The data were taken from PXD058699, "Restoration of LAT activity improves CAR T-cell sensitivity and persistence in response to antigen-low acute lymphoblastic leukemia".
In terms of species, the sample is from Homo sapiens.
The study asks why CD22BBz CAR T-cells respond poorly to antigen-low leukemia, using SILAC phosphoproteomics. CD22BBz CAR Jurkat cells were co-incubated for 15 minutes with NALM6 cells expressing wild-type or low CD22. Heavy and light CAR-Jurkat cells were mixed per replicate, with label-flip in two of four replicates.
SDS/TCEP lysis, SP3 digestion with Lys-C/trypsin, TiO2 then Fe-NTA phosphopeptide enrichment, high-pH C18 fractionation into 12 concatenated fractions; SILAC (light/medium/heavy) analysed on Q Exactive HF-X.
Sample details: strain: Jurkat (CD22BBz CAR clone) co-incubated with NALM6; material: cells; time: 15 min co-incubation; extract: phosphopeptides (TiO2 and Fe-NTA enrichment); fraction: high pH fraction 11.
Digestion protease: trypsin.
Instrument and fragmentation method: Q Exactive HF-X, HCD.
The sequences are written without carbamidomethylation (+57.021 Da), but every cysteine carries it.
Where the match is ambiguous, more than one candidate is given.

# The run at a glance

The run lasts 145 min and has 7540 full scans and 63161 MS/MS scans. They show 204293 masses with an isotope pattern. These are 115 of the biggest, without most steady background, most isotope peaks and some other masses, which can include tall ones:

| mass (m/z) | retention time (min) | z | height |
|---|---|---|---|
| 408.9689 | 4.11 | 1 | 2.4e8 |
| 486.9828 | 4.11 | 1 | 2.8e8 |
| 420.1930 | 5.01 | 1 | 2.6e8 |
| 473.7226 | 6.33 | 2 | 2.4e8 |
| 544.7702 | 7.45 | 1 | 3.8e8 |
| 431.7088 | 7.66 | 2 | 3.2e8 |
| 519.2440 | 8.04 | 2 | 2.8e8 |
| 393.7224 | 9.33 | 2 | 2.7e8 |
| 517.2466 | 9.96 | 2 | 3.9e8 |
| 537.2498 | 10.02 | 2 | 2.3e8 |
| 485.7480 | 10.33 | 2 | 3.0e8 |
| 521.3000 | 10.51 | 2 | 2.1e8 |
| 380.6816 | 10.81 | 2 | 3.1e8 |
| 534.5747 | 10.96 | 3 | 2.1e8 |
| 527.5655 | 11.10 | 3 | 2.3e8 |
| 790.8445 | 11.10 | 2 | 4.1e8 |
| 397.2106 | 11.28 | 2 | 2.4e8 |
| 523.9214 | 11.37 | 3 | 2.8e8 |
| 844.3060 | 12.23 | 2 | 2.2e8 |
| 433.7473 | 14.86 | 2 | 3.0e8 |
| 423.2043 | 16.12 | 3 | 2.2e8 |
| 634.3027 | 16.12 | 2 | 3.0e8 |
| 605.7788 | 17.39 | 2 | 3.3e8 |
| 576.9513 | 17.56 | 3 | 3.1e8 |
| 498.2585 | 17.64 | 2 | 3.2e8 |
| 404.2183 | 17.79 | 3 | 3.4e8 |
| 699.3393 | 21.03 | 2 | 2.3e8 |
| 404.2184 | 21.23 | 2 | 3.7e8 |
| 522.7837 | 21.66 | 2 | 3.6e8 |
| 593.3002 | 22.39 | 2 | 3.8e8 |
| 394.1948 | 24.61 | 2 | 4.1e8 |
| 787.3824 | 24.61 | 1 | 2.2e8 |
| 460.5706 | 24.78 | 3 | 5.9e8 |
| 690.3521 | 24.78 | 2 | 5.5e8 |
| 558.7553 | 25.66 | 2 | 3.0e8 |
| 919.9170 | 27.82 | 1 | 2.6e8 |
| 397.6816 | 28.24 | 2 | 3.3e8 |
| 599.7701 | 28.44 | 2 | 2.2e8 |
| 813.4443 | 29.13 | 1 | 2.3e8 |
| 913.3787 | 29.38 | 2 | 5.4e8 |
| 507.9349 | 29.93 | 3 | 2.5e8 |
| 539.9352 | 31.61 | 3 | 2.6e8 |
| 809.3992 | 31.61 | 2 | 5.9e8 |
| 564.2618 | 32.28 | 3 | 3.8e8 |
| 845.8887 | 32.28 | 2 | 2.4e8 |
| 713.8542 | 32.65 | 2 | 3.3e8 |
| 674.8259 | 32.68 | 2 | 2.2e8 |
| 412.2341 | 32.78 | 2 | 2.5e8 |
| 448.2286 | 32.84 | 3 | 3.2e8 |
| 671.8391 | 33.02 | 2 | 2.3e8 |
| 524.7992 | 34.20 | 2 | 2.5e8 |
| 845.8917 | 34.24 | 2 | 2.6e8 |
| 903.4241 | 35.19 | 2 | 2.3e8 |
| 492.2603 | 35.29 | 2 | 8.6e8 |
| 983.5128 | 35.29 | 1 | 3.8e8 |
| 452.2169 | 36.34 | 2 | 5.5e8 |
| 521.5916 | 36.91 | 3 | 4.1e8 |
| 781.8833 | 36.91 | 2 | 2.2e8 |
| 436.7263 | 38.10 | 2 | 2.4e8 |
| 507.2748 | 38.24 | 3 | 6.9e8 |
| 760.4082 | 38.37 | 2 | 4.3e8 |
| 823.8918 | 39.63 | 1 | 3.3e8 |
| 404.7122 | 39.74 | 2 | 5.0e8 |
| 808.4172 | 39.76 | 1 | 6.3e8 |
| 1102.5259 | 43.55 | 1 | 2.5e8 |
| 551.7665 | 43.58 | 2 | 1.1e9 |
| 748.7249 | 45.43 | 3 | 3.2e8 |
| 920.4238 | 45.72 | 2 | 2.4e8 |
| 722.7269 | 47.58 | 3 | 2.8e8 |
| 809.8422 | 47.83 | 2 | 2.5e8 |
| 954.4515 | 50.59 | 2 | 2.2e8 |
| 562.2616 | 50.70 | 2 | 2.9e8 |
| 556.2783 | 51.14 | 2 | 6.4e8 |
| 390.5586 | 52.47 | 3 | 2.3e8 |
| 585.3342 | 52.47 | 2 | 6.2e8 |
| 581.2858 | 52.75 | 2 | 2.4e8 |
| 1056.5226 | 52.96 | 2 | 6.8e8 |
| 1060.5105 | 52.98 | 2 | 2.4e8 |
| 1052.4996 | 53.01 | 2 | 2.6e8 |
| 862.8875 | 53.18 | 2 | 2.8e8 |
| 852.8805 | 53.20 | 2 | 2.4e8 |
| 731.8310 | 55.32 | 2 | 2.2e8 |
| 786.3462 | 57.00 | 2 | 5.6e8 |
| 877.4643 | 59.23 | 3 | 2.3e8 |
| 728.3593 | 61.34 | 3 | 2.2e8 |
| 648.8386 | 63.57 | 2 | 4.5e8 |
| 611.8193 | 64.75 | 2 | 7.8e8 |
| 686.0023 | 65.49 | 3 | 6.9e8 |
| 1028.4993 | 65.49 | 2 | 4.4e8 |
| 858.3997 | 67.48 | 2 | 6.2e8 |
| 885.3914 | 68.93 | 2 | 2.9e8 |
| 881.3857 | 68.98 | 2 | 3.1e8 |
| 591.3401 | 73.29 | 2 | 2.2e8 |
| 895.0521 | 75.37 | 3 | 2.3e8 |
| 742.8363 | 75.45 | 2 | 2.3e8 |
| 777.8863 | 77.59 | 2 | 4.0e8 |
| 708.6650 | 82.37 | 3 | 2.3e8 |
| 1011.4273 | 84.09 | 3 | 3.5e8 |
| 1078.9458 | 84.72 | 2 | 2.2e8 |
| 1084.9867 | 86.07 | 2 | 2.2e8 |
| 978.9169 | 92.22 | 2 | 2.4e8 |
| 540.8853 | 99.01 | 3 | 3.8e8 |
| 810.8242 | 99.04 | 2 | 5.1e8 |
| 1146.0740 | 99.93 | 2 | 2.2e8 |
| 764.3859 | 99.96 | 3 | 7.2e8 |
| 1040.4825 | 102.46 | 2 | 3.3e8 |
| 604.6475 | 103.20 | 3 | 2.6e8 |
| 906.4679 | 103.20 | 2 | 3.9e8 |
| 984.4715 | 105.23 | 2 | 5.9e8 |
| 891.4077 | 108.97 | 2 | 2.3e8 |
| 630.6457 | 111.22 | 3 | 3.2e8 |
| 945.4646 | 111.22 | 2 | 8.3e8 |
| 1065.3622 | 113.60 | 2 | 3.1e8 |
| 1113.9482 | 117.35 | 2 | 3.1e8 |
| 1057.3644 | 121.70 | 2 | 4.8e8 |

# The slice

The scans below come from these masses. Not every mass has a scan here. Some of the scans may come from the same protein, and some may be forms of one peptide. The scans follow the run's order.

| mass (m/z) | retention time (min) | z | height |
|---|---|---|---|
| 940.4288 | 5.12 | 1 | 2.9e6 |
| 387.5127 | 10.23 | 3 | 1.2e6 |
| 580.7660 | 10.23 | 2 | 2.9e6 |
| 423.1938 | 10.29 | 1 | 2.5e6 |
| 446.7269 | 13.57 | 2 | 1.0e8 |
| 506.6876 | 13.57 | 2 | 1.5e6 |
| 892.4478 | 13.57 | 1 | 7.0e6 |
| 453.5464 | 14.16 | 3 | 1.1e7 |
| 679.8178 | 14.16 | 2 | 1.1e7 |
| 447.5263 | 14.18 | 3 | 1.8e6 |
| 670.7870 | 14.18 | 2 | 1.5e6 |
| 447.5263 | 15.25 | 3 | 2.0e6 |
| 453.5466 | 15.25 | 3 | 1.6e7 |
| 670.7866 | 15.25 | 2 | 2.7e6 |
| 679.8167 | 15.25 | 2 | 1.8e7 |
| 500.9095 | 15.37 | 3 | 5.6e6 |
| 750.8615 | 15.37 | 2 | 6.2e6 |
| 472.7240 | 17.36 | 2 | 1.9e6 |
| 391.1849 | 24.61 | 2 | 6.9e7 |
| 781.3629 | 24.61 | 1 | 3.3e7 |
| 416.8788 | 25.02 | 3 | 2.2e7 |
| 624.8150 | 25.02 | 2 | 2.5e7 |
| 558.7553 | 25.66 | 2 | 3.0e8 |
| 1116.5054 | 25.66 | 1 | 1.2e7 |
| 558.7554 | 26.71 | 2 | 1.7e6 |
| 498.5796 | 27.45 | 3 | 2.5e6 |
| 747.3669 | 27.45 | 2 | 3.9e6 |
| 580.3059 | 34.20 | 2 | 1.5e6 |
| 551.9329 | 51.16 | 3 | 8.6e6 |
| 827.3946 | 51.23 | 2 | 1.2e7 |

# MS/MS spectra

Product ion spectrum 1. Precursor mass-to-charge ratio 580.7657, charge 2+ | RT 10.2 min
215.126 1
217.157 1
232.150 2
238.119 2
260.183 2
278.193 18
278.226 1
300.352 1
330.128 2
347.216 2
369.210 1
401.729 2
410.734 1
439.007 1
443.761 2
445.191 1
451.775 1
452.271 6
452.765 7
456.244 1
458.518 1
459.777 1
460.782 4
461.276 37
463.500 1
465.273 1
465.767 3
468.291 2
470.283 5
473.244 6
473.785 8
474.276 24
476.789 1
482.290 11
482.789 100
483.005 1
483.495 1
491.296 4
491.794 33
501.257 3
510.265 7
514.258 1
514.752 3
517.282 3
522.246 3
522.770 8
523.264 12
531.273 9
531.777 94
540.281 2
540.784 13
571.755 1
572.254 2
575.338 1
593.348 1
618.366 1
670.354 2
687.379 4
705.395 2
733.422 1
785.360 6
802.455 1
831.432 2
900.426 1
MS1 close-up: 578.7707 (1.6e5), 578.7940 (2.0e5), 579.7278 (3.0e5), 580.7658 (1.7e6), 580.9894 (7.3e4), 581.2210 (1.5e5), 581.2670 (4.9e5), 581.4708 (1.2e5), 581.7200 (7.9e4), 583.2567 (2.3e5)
Peak labels:
232.15 → b2-H3PO4
260.18 → y2-H2O
278.19 → y2
330.13 → b2
347.22 → y3-H3PO4
369.21 → b3-H3PO4
445.19 → y3
456.24 → b4-H3PO4
531.78 → prec-H3PO4++
571.76 → prec-H2O++
572.25 → prec-NH3++
618.37 → b5-H3PO4
733.42 → y6-H3PO4
785.36 → b6-H3PO4
900.43 → y7-H3PO4
Sequence: R(+6.02)S(+79.97)HSR(+6.02)S(+79.97)PR(+6.02) [0.95]
From: Serine/arginine repetitive matrix protein 1 (SRRM1, Q8IYB3)

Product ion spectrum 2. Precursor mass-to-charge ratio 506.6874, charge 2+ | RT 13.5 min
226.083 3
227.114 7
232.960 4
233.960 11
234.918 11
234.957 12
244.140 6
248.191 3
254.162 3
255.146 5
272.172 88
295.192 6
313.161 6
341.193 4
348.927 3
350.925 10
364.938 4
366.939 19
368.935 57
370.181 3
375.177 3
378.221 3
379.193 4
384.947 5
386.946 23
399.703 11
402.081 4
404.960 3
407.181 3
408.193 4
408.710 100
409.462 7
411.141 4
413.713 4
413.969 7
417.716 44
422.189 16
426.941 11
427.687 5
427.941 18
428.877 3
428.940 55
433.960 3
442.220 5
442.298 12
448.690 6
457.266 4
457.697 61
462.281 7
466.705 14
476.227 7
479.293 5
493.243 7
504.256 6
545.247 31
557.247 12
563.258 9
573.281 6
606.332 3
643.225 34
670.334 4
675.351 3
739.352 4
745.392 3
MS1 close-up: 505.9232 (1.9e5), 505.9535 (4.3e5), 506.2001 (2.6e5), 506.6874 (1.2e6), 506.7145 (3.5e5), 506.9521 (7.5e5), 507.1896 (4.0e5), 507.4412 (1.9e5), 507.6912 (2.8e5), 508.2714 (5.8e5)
Peak labels: nothing assigned
Sequence: no reliable match

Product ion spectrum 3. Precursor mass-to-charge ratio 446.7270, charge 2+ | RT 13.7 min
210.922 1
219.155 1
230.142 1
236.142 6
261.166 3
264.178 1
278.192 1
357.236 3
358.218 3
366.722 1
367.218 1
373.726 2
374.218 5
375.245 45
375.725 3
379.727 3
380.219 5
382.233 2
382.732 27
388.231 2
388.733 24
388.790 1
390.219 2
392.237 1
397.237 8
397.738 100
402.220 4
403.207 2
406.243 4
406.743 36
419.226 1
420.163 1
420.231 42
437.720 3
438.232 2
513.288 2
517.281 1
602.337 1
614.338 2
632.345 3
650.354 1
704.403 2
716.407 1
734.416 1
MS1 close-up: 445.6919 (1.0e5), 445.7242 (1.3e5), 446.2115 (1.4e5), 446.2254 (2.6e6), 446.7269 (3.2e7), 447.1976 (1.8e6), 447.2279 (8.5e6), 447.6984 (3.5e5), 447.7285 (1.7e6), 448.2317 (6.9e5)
Peak labels:
261.17 → y2-NH3
264.18 → b2
278.19 → y2
357.24 → y3-H2O
358.22 → y3-NH3
375.25 → y3
397.74 → prec-H3PO4++
420.23 → b4-H3PO4
437.72 → prec-H2O++
517.28 → b5-H3PO4
614.34 → b6-H3PO4
632.35 → y6-H3PO4
Sequence: R(+6.02)TSS(+79.97)PPR(+6.02) [0.98]
From: Serine/arginine repetitive matrix protein 1 (SRRM1, Q8IYB3)

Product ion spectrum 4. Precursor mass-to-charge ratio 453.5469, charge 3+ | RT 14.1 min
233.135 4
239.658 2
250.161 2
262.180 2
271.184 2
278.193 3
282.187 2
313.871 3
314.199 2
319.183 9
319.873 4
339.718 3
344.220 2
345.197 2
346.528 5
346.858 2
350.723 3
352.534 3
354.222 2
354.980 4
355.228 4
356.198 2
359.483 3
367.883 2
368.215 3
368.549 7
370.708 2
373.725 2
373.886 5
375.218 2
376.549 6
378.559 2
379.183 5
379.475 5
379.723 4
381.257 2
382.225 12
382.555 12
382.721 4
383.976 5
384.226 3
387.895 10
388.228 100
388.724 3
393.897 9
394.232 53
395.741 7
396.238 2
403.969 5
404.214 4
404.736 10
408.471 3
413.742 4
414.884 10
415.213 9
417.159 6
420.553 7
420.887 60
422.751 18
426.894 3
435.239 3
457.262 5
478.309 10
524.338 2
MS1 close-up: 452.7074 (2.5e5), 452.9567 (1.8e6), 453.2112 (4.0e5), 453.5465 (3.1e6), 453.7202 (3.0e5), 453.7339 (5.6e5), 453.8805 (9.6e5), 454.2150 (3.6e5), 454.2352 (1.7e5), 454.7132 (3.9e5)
Peak labels:
233.14 → b2-NH3
250.16 → b2
262.18 → y4-H2O++
271.18 → y4++
278.19 → y2
319.18 → b3-H3PO4
339.72 → y5++
417.16 → b3
420.89 → prec-H3PO4+++
422.75 → y7-H3PO4++
524.34 → y4-NH3
Sequence: SR(+6.02)S(+79.97)PS(+79.97)HTR(+6.02)PR(+6.02) [0.60]
From: Serine/arginine repetitive matrix protein 1 (SRRM1, Q8IYB3), if the peptide is right

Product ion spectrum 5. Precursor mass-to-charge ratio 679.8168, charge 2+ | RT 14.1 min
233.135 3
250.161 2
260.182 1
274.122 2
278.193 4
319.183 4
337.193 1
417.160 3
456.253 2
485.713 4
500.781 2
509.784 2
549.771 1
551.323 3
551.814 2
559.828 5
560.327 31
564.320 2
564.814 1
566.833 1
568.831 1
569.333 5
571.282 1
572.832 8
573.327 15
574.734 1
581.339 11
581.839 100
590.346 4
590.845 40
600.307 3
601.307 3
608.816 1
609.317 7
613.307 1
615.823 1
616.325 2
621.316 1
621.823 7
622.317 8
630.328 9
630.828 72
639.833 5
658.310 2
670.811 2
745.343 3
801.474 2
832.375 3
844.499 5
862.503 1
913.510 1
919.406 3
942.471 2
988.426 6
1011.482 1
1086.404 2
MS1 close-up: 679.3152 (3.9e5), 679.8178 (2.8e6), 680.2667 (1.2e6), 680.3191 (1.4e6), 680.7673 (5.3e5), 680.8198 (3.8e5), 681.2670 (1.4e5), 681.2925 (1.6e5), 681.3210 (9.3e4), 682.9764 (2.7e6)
Peak labels:
233.14 → b2-NH3
250.16 → b2
260.18 → y2-H2O
278.19 → y2
319.18 → b3-H3PO4
417.16 → b3
630.83 → prec-H3PO4++
670.81 → prec-H2O++
844.50 → y7-H3PO4
942.47 → y7
1011.48 → y8-H3PO4
Sequence: SR(+6.02)S(+79.97)PS(+79.97)HTR(+6.02)PR(+6.02) [0.35] or SR(+6.02)S(+79.97)PSHT(+79.97)R(+6.02)PR(+6.02) [0.30]
The peaks do not settle the modification site.
From: Serine/arginine repetitive matrix protein 1 (SRRM1, Q8IYB3), if the peptide is right

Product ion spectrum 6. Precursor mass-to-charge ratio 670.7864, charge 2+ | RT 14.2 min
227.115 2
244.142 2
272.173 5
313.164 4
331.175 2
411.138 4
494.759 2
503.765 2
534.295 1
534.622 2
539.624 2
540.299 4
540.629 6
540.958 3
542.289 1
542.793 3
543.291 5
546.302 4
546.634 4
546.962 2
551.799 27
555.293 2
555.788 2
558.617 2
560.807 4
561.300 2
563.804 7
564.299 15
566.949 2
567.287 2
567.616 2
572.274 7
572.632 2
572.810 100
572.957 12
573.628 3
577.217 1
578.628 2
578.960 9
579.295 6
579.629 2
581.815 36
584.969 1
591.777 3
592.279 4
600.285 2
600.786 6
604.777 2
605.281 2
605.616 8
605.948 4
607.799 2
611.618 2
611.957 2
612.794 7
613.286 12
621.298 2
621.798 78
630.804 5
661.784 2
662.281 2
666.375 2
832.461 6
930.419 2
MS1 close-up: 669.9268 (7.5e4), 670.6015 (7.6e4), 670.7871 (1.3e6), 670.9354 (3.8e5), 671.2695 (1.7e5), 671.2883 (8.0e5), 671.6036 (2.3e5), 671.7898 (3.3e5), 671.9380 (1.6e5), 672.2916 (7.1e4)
Peak labels:
227.12 → b2-NH3
244.14 → b2
272.17 → y2
313.16 → b3-H3PO4
411.14 → b3
577.22 → b5-H3PO4
621.80 → prec-H3PO4++
661.78 → prec-H2O++
662.28 → prec-NH3++
666.38 → y5
832.46 → y7-H3PO4
930.42 → y7
Sequence: SRS(+79.97)PS(+79.97)HTRPR [0.80] or SRS(+79.97)PSHT(+79.97)RPR [0.05]
The peaks do not settle the modification site.
From: Serine/arginine repetitive matrix protein 1 (SRRM1, Q8IYB3)

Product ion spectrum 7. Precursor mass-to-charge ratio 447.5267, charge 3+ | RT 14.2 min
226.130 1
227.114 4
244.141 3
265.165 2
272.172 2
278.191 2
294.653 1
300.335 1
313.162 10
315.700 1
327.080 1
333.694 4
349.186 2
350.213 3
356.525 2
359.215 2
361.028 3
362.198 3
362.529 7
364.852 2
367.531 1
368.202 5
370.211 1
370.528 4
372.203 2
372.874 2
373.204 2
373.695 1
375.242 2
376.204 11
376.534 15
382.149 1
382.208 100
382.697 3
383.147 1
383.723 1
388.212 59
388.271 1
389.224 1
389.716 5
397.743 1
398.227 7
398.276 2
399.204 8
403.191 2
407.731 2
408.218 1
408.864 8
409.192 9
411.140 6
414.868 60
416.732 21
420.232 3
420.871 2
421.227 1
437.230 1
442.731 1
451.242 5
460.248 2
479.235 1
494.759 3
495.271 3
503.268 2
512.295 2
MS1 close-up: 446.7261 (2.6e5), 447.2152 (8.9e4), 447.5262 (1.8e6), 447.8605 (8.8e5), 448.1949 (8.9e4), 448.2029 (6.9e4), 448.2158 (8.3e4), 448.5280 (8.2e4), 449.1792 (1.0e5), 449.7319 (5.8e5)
Peak labels:
226.13 → b2-H2O
227.11 → b2-NH3
244.14 → b2
265.17 → y4++
272.17 → y2
313.16 → b3-H3PO4
333.69 → y5++
368.20 → y6-H3PO4++
383.15 → a3
411.14 → b3
414.87 → prec-H3PO4+++
416.73 → y7-H3PO4++
512.30 → y4-NH3
Sequence: SRS(+79.97)PS(+79.97)HTRPR [0.95] or S(+79.97)RSPS(+79.97)HTRPR [0.05]
The peaks do not settle the modification site.
From: Serine/arginine repetitive matrix protein 1 (SRRM1, Q8IYB3)

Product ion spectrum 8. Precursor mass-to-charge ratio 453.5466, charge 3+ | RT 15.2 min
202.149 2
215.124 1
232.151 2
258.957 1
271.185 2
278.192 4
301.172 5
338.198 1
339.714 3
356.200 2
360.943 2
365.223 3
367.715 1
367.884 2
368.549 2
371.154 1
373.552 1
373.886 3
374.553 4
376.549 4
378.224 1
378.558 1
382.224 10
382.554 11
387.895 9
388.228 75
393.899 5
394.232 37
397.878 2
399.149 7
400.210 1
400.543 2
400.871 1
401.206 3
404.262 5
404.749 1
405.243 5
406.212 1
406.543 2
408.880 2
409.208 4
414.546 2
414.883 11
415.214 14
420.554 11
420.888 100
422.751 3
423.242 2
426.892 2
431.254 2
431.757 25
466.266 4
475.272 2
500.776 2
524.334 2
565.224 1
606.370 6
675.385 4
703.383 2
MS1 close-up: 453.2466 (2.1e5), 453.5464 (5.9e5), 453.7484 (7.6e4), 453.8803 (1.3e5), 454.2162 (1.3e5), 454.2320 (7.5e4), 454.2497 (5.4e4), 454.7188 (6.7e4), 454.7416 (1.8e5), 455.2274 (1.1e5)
Peak labels:
232.15 → b2-H3PO4
271.19 → y4++
278.19 → y2
339.71 → y5++
397.88 → y9+++
399.15 → b3-H3PO4
420.89 → prec-H3PO4+++
422.75 → y7-H2O++
423.24 → y7-NH3++
431.76 → y7++
466.27 → y8-H3PO4++
524.33 → y4-NH3
Sequence: S(+79.97)R(+6.02)S(+79.97)PSHTR(+6.02)PR(+6.02) [0.98]
From: Serine/arginine repetitive matrix protein 1 (SRRM1, Q8IYB3)

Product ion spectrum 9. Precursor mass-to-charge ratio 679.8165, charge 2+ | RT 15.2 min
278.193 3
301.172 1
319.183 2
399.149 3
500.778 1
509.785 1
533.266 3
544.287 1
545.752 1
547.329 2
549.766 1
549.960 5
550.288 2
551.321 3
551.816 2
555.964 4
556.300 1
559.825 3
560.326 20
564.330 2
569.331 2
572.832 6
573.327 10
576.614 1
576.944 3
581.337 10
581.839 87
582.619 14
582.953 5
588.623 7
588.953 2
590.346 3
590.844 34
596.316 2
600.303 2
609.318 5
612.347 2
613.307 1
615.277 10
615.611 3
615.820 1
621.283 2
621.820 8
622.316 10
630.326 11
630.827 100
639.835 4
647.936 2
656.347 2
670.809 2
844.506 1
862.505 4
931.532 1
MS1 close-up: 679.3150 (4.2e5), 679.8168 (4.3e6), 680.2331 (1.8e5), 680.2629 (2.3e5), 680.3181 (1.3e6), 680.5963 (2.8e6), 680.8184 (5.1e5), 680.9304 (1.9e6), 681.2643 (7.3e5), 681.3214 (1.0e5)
Peak labels:
278.19 → y2
399.15 → b3-H3PO4
547.33 → y9-H3PO4++
596.32 → y9++
630.83 → prec-H3PO4++
670.81 → prec-H2O++
844.51 → y7-H2O
862.51 → y7
931.53 → y8-H3PO4
Sequence: S(+79.97)R(+6.02)S(+79.97)PSHTR(+6.02)PR(+6.02) [0.75]
From: Serine/arginine repetitive matrix protein 1 (SRRM1, Q8IYB3), if the peptide is right

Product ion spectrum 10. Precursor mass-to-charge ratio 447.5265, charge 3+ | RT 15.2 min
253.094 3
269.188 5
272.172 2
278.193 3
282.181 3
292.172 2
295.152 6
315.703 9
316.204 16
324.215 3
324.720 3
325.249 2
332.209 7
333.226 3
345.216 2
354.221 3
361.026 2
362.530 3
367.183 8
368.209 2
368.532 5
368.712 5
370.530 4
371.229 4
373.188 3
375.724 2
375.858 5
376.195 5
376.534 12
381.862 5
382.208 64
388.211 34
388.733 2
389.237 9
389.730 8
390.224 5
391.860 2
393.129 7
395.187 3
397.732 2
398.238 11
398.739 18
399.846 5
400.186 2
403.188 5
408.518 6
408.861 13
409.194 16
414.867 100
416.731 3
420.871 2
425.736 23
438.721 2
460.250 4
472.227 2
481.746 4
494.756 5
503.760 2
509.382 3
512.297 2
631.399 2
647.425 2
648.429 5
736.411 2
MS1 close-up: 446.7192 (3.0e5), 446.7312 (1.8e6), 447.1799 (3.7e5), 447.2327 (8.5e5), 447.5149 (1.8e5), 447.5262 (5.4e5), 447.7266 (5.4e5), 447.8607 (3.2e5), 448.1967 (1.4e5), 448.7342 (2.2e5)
Peak labels:
272.17 → y2
368.21 → y6-H2O++
391.86 → y9+++
393.13 → b3-H3PO4
414.87 → prec-H3PO4+++
416.73 → y7-H2O++
425.74 → y7++
460.25 → y8-H3PO4++
512.30 → y4-NH3
Sequence: S(+79.97)RS(+79.97)PSHTRPR [0.85]
From: Serine/arginine repetitive matrix protein 1 (SRRM1, Q8IYB3)

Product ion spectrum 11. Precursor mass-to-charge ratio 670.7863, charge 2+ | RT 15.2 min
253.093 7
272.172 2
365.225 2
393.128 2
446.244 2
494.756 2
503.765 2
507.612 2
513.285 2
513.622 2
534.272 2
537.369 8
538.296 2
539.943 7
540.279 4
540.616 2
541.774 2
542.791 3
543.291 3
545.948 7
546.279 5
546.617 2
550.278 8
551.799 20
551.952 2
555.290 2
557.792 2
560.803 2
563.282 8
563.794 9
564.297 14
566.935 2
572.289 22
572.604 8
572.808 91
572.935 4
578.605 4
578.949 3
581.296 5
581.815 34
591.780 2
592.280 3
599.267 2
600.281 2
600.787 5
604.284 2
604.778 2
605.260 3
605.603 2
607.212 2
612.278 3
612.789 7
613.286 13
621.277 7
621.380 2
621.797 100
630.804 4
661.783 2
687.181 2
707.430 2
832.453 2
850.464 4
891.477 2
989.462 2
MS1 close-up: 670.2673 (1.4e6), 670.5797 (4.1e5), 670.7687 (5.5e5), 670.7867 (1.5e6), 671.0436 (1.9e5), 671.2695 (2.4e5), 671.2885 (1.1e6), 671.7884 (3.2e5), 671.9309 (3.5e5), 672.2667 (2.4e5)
Peak labels:
272.17 → y2
393.13 → b3-H3PO4
538.30 → y9-H3PO4++
621.80 → prec-H3PO4++
661.78 → prec-H2O++
832.45 → y7-H2O
850.46 → y7
Sequence: S(+79.97)RS(+79.97)PSHTRPR [0.85]
From: Serine/arginine repetitive matrix protein 1 (SRRM1, Q8IYB3)

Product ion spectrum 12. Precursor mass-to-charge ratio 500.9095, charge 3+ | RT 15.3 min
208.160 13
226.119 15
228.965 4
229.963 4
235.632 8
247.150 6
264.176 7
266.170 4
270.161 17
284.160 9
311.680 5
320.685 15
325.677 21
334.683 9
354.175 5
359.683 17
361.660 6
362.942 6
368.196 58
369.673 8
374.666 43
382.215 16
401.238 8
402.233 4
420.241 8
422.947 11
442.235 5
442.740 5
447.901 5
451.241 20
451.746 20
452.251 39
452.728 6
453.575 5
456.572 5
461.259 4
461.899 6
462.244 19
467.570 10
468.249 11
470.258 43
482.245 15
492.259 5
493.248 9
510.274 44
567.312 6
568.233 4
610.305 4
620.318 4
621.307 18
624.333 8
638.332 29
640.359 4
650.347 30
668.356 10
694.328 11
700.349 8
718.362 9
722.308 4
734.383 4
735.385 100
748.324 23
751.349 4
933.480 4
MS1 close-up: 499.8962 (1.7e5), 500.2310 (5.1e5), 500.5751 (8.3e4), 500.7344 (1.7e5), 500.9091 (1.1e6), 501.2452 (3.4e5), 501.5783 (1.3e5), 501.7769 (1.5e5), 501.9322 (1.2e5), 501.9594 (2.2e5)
Peak labels:
226.12 → int PQ
235.63 → b4-H3PO4++
247.15 → b2-NH3
264.18 → b2
284.16 → b5-H3PO4++
334.68 → b6-H3PO4++
354.18 → int PQQ
359.68 → y6-NH3++
368.20 → y6++
374.67 → b6-H2O++
382.22 → y3
401.24 → b3
468.25 → prec-H3PO4+++
470.26 → b4-H3PO4
492.26 → y4-H2O
493.25 → y4-NH3
510.27 → y4
567.31 → b5-H3PO4
568.23 → b4
620.32 → y5-H2O
621.31 → y5-NH3
638.33 → y5
668.36 → b6-H3PO4
718.36 → y6-NH3
735.39 → y6
748.32 → b6-H2O
933.48 → y8
Sequence: TR(+6.02)HS(+79.97)PTPQQSNR(+6.02) [0.99]
From: Serine/arginine repetitive matrix protein 1 (SRRM1, Q8IYB3)

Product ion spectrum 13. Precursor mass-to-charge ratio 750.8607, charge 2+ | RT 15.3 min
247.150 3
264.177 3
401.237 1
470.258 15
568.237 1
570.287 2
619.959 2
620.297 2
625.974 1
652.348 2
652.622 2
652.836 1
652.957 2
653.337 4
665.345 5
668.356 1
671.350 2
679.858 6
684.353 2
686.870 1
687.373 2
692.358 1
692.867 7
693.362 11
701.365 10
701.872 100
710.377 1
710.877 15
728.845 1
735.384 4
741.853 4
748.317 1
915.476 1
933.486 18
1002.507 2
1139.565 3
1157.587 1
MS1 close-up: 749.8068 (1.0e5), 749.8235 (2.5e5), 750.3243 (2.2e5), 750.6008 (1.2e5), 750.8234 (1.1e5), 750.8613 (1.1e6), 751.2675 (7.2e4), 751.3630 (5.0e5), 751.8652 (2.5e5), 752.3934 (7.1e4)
The same neutral mass as scan 12, at another charge and at about the same time. Recurring here: scan 12's b2, b3, b4, y6 and y8.
Peak labels:
247.15 → b2-NH3
264.18 → b2
401.24 → b3
470.26 → b4-H3PO4
568.24 → b4
570.29 → y10-H3PO4++
668.36 → b6-H3PO4
701.87 → prec-H3PO4++
735.38 → y6
741.85 → prec-H2O++
748.32 → b6-H2O
915.48 → y8-H2O
933.49 → y8
1002.51 → y9-H3PO4
1139.57 → y10-H3PO4
Sequence: TR(+6.02)HS(+79.97)PTPQQSNR(+6.02) [0.85]
From: Serine/arginine repetitive matrix protein 1 (SRRM1, Q8IYB3)

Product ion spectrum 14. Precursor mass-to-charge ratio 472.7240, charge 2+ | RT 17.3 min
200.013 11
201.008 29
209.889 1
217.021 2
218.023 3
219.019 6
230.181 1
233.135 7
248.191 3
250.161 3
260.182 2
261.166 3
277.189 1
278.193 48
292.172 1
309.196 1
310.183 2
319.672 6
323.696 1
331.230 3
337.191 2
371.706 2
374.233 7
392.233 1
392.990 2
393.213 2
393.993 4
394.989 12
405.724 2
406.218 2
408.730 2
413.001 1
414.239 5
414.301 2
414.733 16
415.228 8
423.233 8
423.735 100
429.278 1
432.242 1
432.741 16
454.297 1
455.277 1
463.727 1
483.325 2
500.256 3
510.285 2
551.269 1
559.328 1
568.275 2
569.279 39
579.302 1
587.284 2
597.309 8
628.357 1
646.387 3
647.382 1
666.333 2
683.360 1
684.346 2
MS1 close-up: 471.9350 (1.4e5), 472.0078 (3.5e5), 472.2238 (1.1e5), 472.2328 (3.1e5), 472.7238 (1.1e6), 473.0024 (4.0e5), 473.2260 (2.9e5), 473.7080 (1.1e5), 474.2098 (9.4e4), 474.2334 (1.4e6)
Peak labels:
233.14 → b2-NH3
250.16 → b2
260.18 → y2-H2O
261.17 → y2-NH3
278.19 → y2
309.20 → a3
337.19 → b3
423.74 → prec-H3PO4++
463.73 → prec-H2O++
500.26 → b4
510.29 → y4-H3PO4
569.28 → b5-H3PO4
597.31 → y5-H3PO4
666.33 → b6-H3PO4
Sequence: SR(+6.02)SYS(+79.97)PR(+6.02) [0.99]
From: Serine/arginine repetitive matrix protein 1 (SRRM1, Q8IYB3) (or a close relative)

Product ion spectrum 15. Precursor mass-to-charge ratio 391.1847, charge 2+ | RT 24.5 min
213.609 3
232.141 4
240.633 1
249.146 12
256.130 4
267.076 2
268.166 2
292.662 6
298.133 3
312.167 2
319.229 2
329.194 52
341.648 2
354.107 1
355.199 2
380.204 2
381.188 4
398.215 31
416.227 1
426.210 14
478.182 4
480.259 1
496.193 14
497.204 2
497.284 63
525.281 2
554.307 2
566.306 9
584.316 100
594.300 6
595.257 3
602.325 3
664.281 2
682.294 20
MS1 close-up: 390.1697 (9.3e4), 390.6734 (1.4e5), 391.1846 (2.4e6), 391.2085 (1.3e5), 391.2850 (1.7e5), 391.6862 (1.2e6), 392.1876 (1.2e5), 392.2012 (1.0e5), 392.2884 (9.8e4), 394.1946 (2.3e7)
Peak labels:
232.14 → y2
249.15 → y5-H3PO4++
267.08 → int VS(+79.97)
268.17 → b3-H2O
292.66 → y6-H3PO4++
298.13 → y5++
312.17 → y3-NH3
329.19 → y3
341.65 → y6++
354.11 → int SVS(+79.97)
355.20 → b4-H3PO4
398.22 → y4-H3PO4
478.18 → y4-H2O
496.19 → y4
497.28 → y5-H3PO4
584.32 → y6-H3PO4
595.26 → y5
664.28 → y6-H2O
682.29 → y6
Sequence: VSVS(+79.97)PGR [0.99]
From: Serine/arginine repetitive matrix protein 1 (SRRM1, Q8IYB3)

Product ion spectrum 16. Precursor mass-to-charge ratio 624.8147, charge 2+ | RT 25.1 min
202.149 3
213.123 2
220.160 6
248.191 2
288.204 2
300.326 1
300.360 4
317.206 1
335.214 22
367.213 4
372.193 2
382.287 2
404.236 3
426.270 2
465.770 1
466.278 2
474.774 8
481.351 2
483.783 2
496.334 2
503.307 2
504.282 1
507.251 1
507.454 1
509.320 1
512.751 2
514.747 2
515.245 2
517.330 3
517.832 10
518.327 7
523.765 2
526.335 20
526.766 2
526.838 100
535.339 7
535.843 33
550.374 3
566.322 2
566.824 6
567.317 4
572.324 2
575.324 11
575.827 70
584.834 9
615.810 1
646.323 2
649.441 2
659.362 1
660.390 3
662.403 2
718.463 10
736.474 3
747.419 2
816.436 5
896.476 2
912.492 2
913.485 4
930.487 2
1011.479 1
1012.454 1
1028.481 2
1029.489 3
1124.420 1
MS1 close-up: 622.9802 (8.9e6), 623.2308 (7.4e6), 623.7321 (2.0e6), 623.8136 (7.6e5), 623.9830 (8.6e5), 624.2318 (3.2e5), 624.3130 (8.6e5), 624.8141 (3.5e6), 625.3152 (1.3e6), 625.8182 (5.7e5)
Peak labels:
202.15 → b2-H2O
220.16 → b2
317.21 → y3-H2O
335.21 → y3
382.29 → b3
404.24 → y4-H3PO4
481.35 → b4
503.31 → y5-H3PO4
515.25 → y8++
550.37 → b5-H3PO4
575.83 → prec-H3PO4++
615.81 → prec-H2O++
649.44 → b6-H3PO4
747.42 → b6
816.44 → b7-H3PO4
913.49 → b8-H3PO4
1011.48 → b8
1012.45 → y8-NH3
Sequence: K(+4.03)SR(+6.02)VS(+79.97)VS(+79.97)PGR(+6.02) [0.98]
From: Serine/arginine repetitive matrix protein 1 (SRRM1, Q8IYB3)

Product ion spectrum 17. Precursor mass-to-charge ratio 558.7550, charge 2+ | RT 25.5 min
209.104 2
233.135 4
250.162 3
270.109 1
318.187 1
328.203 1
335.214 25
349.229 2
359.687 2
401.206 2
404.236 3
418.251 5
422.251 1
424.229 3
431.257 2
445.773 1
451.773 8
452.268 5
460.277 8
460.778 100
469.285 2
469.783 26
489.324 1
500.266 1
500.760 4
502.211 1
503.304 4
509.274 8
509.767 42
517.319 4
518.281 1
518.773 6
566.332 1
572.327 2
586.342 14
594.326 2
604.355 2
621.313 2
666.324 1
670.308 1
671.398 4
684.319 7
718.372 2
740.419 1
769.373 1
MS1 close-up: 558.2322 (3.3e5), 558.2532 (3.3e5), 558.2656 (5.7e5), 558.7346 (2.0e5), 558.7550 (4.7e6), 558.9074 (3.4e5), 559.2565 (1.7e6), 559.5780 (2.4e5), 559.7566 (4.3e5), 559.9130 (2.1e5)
Against scan 16, the neutral mass is about 132.12 Da lighter. Recurring here: scan 16's y3. Moved by the same mass: that scan's b3 to 250.16 (b2 here), b4 to 349.23 (b3 here).
Peak labels:
233.14 → b2-NH3
250.16 → b2
318.19 → y3-NH3
335.21 → y3
349.23 → b3
404.24 → y4-H3PO4
418.25 → b4-H3PO4
502.21 → y4
503.30 → y5-H3PO4
509.77 → prec-H3PO4++
517.32 → b5-H3PO4
670.31 → y6-H3PO4
684.32 → b6-H3PO4
769.37 → y7-H3PO4
Sequence: SR(+6.02)VS(+79.97)VS(+79.97)PGR(+6.02) [0.99]
From: Serine/arginine repetitive matrix protein 1 (SRRM1, Q8IYB3)

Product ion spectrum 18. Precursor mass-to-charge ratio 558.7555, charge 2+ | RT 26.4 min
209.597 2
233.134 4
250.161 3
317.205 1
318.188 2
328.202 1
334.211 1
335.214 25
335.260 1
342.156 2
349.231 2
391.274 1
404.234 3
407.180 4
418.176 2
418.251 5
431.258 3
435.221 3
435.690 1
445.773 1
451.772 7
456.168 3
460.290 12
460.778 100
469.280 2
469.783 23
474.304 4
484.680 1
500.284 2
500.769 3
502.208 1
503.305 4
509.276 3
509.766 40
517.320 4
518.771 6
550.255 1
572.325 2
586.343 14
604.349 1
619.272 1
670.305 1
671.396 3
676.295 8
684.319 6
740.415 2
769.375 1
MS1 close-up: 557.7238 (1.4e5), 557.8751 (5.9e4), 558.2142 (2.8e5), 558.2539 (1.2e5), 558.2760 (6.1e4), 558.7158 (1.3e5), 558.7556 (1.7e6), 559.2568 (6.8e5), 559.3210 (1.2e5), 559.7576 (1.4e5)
The same precursor as scan 17. The peaks in common include scan 17's b2, b3, y3 and y4.
Peak labels:
233.13 → b2-NH3
250.16 → b2
317.21 → y3-H2O
318.19 → y3-NH3
335.21 → y3
349.23 → b3
404.23 → y4-H3PO4
418.25 → b4-H3PO4
502.21 → y4
503.31 → y5-H3PO4
509.77 → prec-H3PO4++
517.32 → b5-H3PO4
670.31 → y6-H3PO4
684.32 → b6-H3PO4
769.38 → y7-H3PO4
Sequence: SR(+6.02)VS(+79.97)VS(+79.97)PGR(+6.02) [0.99]
From: Serine/arginine repetitive matrix protein 1 (SRRM1, Q8IYB3)

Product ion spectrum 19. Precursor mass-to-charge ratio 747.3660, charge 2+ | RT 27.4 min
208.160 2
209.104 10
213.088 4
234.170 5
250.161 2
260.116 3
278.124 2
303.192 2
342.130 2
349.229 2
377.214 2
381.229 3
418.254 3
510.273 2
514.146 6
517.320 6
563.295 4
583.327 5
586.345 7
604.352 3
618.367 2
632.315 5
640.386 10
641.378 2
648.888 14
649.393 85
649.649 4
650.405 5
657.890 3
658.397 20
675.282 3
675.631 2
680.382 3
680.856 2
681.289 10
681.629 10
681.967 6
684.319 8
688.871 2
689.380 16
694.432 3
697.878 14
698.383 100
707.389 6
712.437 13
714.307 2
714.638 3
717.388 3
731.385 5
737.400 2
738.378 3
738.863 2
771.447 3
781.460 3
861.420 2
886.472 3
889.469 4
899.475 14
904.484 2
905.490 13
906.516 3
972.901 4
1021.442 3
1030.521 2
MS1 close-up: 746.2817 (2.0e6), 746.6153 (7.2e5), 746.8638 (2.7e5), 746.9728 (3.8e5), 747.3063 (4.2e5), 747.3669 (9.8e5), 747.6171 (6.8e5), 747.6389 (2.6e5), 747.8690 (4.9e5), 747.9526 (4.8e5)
Relative to scan 18, this peptide measures about 377.22 Da heavier. The peaks in common include that scan's b2 and b3. Shifted by that mass: scan 18's y3 to 712.44 (y7 here).
Peak labels:
208.16 → y2
250.16 → b2
349.23 → b3
418.25 → b4-H3PO4
517.32 → b5-H3PO4
684.32 → b6-H3PO4
694.43 → y7-H2O
698.38 → prec-H3PO4++
712.44 → y7
738.86 → prec-NH3++
781.46 → y8-H3PO4
861.42 → y8-H2O
Sequence: SR(+6.02)VS(+79.97)VS(+79.97)PGR(+6.02)TSGK(+4.03) [0.75]
From: Serine/arginine repetitive matrix protein 1 (SRRM1, Q8IYB3), if the peptide is right

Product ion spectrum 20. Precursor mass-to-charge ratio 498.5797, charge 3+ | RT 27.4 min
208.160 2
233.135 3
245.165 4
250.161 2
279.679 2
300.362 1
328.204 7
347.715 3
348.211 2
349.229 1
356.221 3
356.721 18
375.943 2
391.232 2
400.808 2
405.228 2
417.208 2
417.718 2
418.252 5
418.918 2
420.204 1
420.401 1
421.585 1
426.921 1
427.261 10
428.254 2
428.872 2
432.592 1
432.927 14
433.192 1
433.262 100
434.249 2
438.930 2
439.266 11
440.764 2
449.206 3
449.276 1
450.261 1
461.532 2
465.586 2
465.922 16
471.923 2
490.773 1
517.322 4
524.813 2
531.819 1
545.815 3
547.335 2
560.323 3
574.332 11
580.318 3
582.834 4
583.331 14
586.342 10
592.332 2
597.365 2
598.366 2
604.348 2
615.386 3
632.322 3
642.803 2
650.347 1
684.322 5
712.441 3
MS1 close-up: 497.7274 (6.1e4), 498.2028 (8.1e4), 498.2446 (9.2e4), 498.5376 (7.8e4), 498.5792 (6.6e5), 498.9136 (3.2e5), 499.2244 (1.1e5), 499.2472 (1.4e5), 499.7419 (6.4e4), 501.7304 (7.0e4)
Against scan 18, this peptide measures about 377.22 Da heavier. The peaks in common include scan 18's b2 and b3. Shifted by that mass: scan 18's y3 to 712.44 (y7 here).
Peak labels:
208.16 → y2
233.14 → b2-NH3
250.16 → b2
347.72 → y7-H2O++
348.21 → y7-NH3++
349.23 → b3
356.72 → y7++
391.23 → y8-H3PO4++
418.25 → b4-H3PO4
440.76 → y9-H3PO4++
465.92 → prec-H3PO4+++
517.32 → b5-H3PO4
597.37 → y6-H2O
615.39 → y6
684.32 → b6-H3PO4
712.44 → y7
Sequence: SR(+6.02)VS(+79.97)VS(+79.97)PGR(+6.02)TSGK(+4.03) [0.98]
From: Serine/arginine repetitive matrix protein 1 (SRRM1, Q8IYB3)

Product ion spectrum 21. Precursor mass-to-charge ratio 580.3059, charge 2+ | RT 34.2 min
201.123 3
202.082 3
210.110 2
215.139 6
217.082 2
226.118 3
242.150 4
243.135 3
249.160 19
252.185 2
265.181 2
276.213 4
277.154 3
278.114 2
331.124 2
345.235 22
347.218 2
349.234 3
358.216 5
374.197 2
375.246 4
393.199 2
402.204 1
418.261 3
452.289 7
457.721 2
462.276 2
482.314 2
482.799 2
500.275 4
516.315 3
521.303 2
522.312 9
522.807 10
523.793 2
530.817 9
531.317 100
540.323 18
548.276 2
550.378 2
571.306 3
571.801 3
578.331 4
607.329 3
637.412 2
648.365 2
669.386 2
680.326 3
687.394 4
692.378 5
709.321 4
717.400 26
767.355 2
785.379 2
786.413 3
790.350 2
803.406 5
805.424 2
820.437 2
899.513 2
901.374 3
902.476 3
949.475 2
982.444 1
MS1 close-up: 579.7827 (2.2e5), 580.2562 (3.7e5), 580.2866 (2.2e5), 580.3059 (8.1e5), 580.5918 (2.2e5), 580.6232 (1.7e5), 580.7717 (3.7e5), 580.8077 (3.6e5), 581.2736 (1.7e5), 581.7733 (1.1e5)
Peak labels:
276.21 → b2
345.24 → b3-H3PO4
358.22 → y3-NH3
375.25 → y3
462.28 → y4
531.32 → prec-H3PO4++
571.31 → prec-H2O++
571.80 → prec-NH3++
680.33 → b6-H2O
687.39 → b7-H3PO4
717.40 → y7
767.36 → b7-H2O
785.38 → b7
786.41 → y8-H3PO4
899.51 → y9-H3PO4
Sequence: R(+6.02)LS(+79.97)PSASPPR(+6.02) [0.99]
From: Serine/arginine repetitive matrix protein 1 (SRRM1, Q8IYB3)

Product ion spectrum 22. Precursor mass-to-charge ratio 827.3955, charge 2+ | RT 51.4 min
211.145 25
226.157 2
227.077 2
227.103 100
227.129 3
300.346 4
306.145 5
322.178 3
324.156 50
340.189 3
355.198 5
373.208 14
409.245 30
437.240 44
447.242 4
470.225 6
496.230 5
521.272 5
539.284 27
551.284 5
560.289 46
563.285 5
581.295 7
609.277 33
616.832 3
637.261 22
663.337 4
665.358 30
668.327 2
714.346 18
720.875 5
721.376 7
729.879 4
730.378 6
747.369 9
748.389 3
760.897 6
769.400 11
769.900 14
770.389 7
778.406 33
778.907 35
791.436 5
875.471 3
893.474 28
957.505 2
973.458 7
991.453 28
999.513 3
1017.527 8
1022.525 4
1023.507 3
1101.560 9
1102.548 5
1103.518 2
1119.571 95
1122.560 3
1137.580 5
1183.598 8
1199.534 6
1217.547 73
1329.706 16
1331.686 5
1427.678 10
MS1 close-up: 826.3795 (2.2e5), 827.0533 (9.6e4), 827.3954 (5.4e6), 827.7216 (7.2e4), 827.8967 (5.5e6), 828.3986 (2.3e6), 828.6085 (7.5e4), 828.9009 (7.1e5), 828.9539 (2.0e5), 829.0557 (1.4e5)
Peak labels:
211.15 → int PI
226.16 → int PK
227.10 → b2
306.15 → b3-H2O
322.18 → int EPI-H2O
324.16 → b3
340.19 → int EPI
355.20 → y3-H2O
373.21 → y3
409.25 → a4
437.24 → b4
447.24 → y8-H3PO4++
496.23 → y8++
539.28 → y5-H3PO4
560.29 → y10-H3PO4++
581.30 → int PEPKE
609.28 → y10++
616.83 → y11-H3PO4++
637.26 → y5
663.34 → b6
665.36 → y12-H3PO4++
668.33 → y6-H3PO4
714.35 → y12++
729.88 → y13-H3PO4++
730.38 → y13-H3PO4++ 13C
778.41 → prec-H3PO4++
778.91 → prec-H3PO4++ 13C
893.47 → y8-H3PO4
991.45 → y8
999.51 → b9-H2O
1017.53 → b9
1022.53 → y9-H3PO4
1119.57 → y10-H3PO4
1183.60 → b11-H3PO4
1199.53 → y10-H2O
1217.55 → y10
1329.71 → y12-H3PO4
1427.68 → y12
Sequence: PEPIPEPKEPS(+79.97)PEK [0.99]
From: Serine/arginine repetitive matrix protein 1 (SRRM1, Q8IYB3)

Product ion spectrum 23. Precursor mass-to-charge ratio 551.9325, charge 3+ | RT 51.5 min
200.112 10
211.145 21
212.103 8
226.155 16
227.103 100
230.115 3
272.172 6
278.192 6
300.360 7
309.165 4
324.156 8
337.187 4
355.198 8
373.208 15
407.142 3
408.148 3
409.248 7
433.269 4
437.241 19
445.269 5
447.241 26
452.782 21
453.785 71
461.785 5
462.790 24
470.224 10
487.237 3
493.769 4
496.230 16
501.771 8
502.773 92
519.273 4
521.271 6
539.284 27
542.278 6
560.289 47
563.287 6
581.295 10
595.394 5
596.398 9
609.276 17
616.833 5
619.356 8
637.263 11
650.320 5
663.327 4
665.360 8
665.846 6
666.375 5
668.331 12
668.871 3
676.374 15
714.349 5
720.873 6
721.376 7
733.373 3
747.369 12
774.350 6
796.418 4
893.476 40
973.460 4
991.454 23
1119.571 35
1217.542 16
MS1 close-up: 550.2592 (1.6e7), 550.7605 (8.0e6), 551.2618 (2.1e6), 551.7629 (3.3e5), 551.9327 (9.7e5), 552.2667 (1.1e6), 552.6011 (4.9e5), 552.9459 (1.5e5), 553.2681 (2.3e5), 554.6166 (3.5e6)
The same neutral mass as scan 22, in a different charge state and at about the same time. Shared peaks include that scan's b6, y3, y5, y8, y8++, y10, y10++ and y12++.
Peak labels:
211.15 → int PI
226.16 → int PK
227.10 → b2
324.16 → b3
355.20 → y3-H2O
373.21 → y3
409.25 → a4
437.24 → b4
447.24 → y8-H3PO4++
496.23 → y8++
519.27 → prec-H3PO4+++
539.28 → y5-H3PO4
560.29 → y10-H3PO4++
581.30 → int PEPKE
609.28 → y10++
616.83 → y11-H3PO4++
637.26 → y5
663.33 → b6
665.36 → y12-H3PO4++
668.33 → y6-H3PO4
714.35 → y12++
796.42 → y7-H3PO4
893.48 → y8-H3PO4
991.45 → y8
1119.57 → y10-H3PO4
1217.54 → y10
Sequence: PEPIPEPKEPS(+79.97)PEK [0.99]
From: Serine/arginine repetitive matrix protein 1 (SRRM1, Q8IYB3)

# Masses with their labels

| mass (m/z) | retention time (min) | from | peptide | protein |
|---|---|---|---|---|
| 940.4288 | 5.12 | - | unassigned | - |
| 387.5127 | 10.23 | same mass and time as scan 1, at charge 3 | R(+6.02)S(+79.97)HSR(+6.02)S(+79.97)PR(+6.02) | SRRM1 |
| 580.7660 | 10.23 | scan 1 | R(+6.02)S(+79.97)HSR(+6.02)S(+79.97)PR(+6.02) | SRRM1 |
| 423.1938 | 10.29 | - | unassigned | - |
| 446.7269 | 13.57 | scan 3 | R(+6.02)TSS(+79.97)PPR(+6.02) | SRRM1 |
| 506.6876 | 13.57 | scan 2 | unassigned | - |
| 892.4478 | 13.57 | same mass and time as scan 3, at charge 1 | R(+6.02)TSS(+79.97)PPR(+6.02) | SRRM1 |
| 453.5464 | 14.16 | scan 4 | SR(+6.02)S(+79.97)PS(+79.97)HTR(+6.02)PR(+6.02) (uncertain) | SRRM1, if the peptide is right |
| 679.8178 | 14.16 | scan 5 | SR(+6.02)S(+79.97)PS(+79.97)HTR(+6.02)PR(+6.02) (only a guess) | SRRM1, if the peptide is right |
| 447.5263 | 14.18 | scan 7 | SRS(+79.97)PS(+79.97)HTRPR (site uncertain) | SRRM1 |
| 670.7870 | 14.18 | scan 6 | SRS(+79.97)PS(+79.97)HTRPR (site uncertain) | SRRM1 |
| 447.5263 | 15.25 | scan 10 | S(+79.97)RS(+79.97)PSHTRPR | SRRM1 |
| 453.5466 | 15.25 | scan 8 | S(+79.97)R(+6.02)S(+79.97)PSHTR(+6.02)PR(+6.02) | SRRM1 |
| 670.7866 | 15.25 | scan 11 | S(+79.97)RS(+79.97)PSHTRPR | SRRM1 |
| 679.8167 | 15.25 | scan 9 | S(+79.97)R(+6.02)S(+79.97)PSHTR(+6.02)PR(+6.02) (uncertain) | SRRM1, if the peptide is right |
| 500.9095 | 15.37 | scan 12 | TR(+6.02)HS(+79.97)PTPQQSNR(+6.02) | SRRM1 |
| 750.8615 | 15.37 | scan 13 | TR(+6.02)HS(+79.97)PTPQQSNR(+6.02) | SRRM1 |
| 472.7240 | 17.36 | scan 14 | SR(+6.02)SYS(+79.97)PR(+6.02) | SRRM1 (or a close relative) |
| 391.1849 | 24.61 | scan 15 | VSVS(+79.97)PGR | SRRM1 |
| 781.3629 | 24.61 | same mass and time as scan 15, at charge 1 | VSVS(+79.97)PGR | SRRM1 |
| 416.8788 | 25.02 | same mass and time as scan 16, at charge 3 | K(+4.03)SR(+6.02)VS(+79.97)VS(+79.97)PGR(+6.02) | SRRM1 |
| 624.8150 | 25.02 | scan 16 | K(+4.03)SR(+6.02)VS(+79.97)VS(+79.97)PGR(+6.02) | SRRM1 |
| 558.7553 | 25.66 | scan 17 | SR(+6.02)VS(+79.97)VS(+79.97)PGR(+6.02) | SRRM1 |
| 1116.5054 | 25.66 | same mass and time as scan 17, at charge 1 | SR(+6.02)VS(+79.97)VS(+79.97)PGR(+6.02) | SRRM1 |
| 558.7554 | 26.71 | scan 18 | SR(+6.02)VS(+79.97)VS(+79.97)PGR(+6.02) | SRRM1 |
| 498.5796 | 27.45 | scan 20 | SR(+6.02)VS(+79.97)VS(+79.97)PGR(+6.02)TSGK(+4.03) | SRRM1 |
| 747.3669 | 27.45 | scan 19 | SR(+6.02)VS(+79.97)VS(+79.97)PGR(+6.02)TSGK(+4.03) (uncertain) | SRRM1, if the peptide is right |
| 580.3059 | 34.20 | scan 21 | R(+6.02)LS(+79.97)PSASPPR(+6.02) | SRRM1 |
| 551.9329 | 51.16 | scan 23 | PEPIPEPKEPS(+79.97)PEK | SRRM1 |
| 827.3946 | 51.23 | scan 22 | PEPIPEPKEPS(+79.97)PEK | SRRM1 |

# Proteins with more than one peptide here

- Scans 1, 3, 6, 7, 8, 10, 11, 12, 13, 14, 15, 16, 17, 18, 20, 21, 22 and 23: 11 peptides of Serine/arginine repetitive matrix protein 1 (SRRM1, Q8IYB3). These scans cover residues 195-202, 250-263, 290-299, 306-312, 377-383, 387-396, 411-422 and 425-438 of its 904 residues. 1 of the peptides could also come from a close relative. Scans 4, 5, 9 and 19 may belong here too.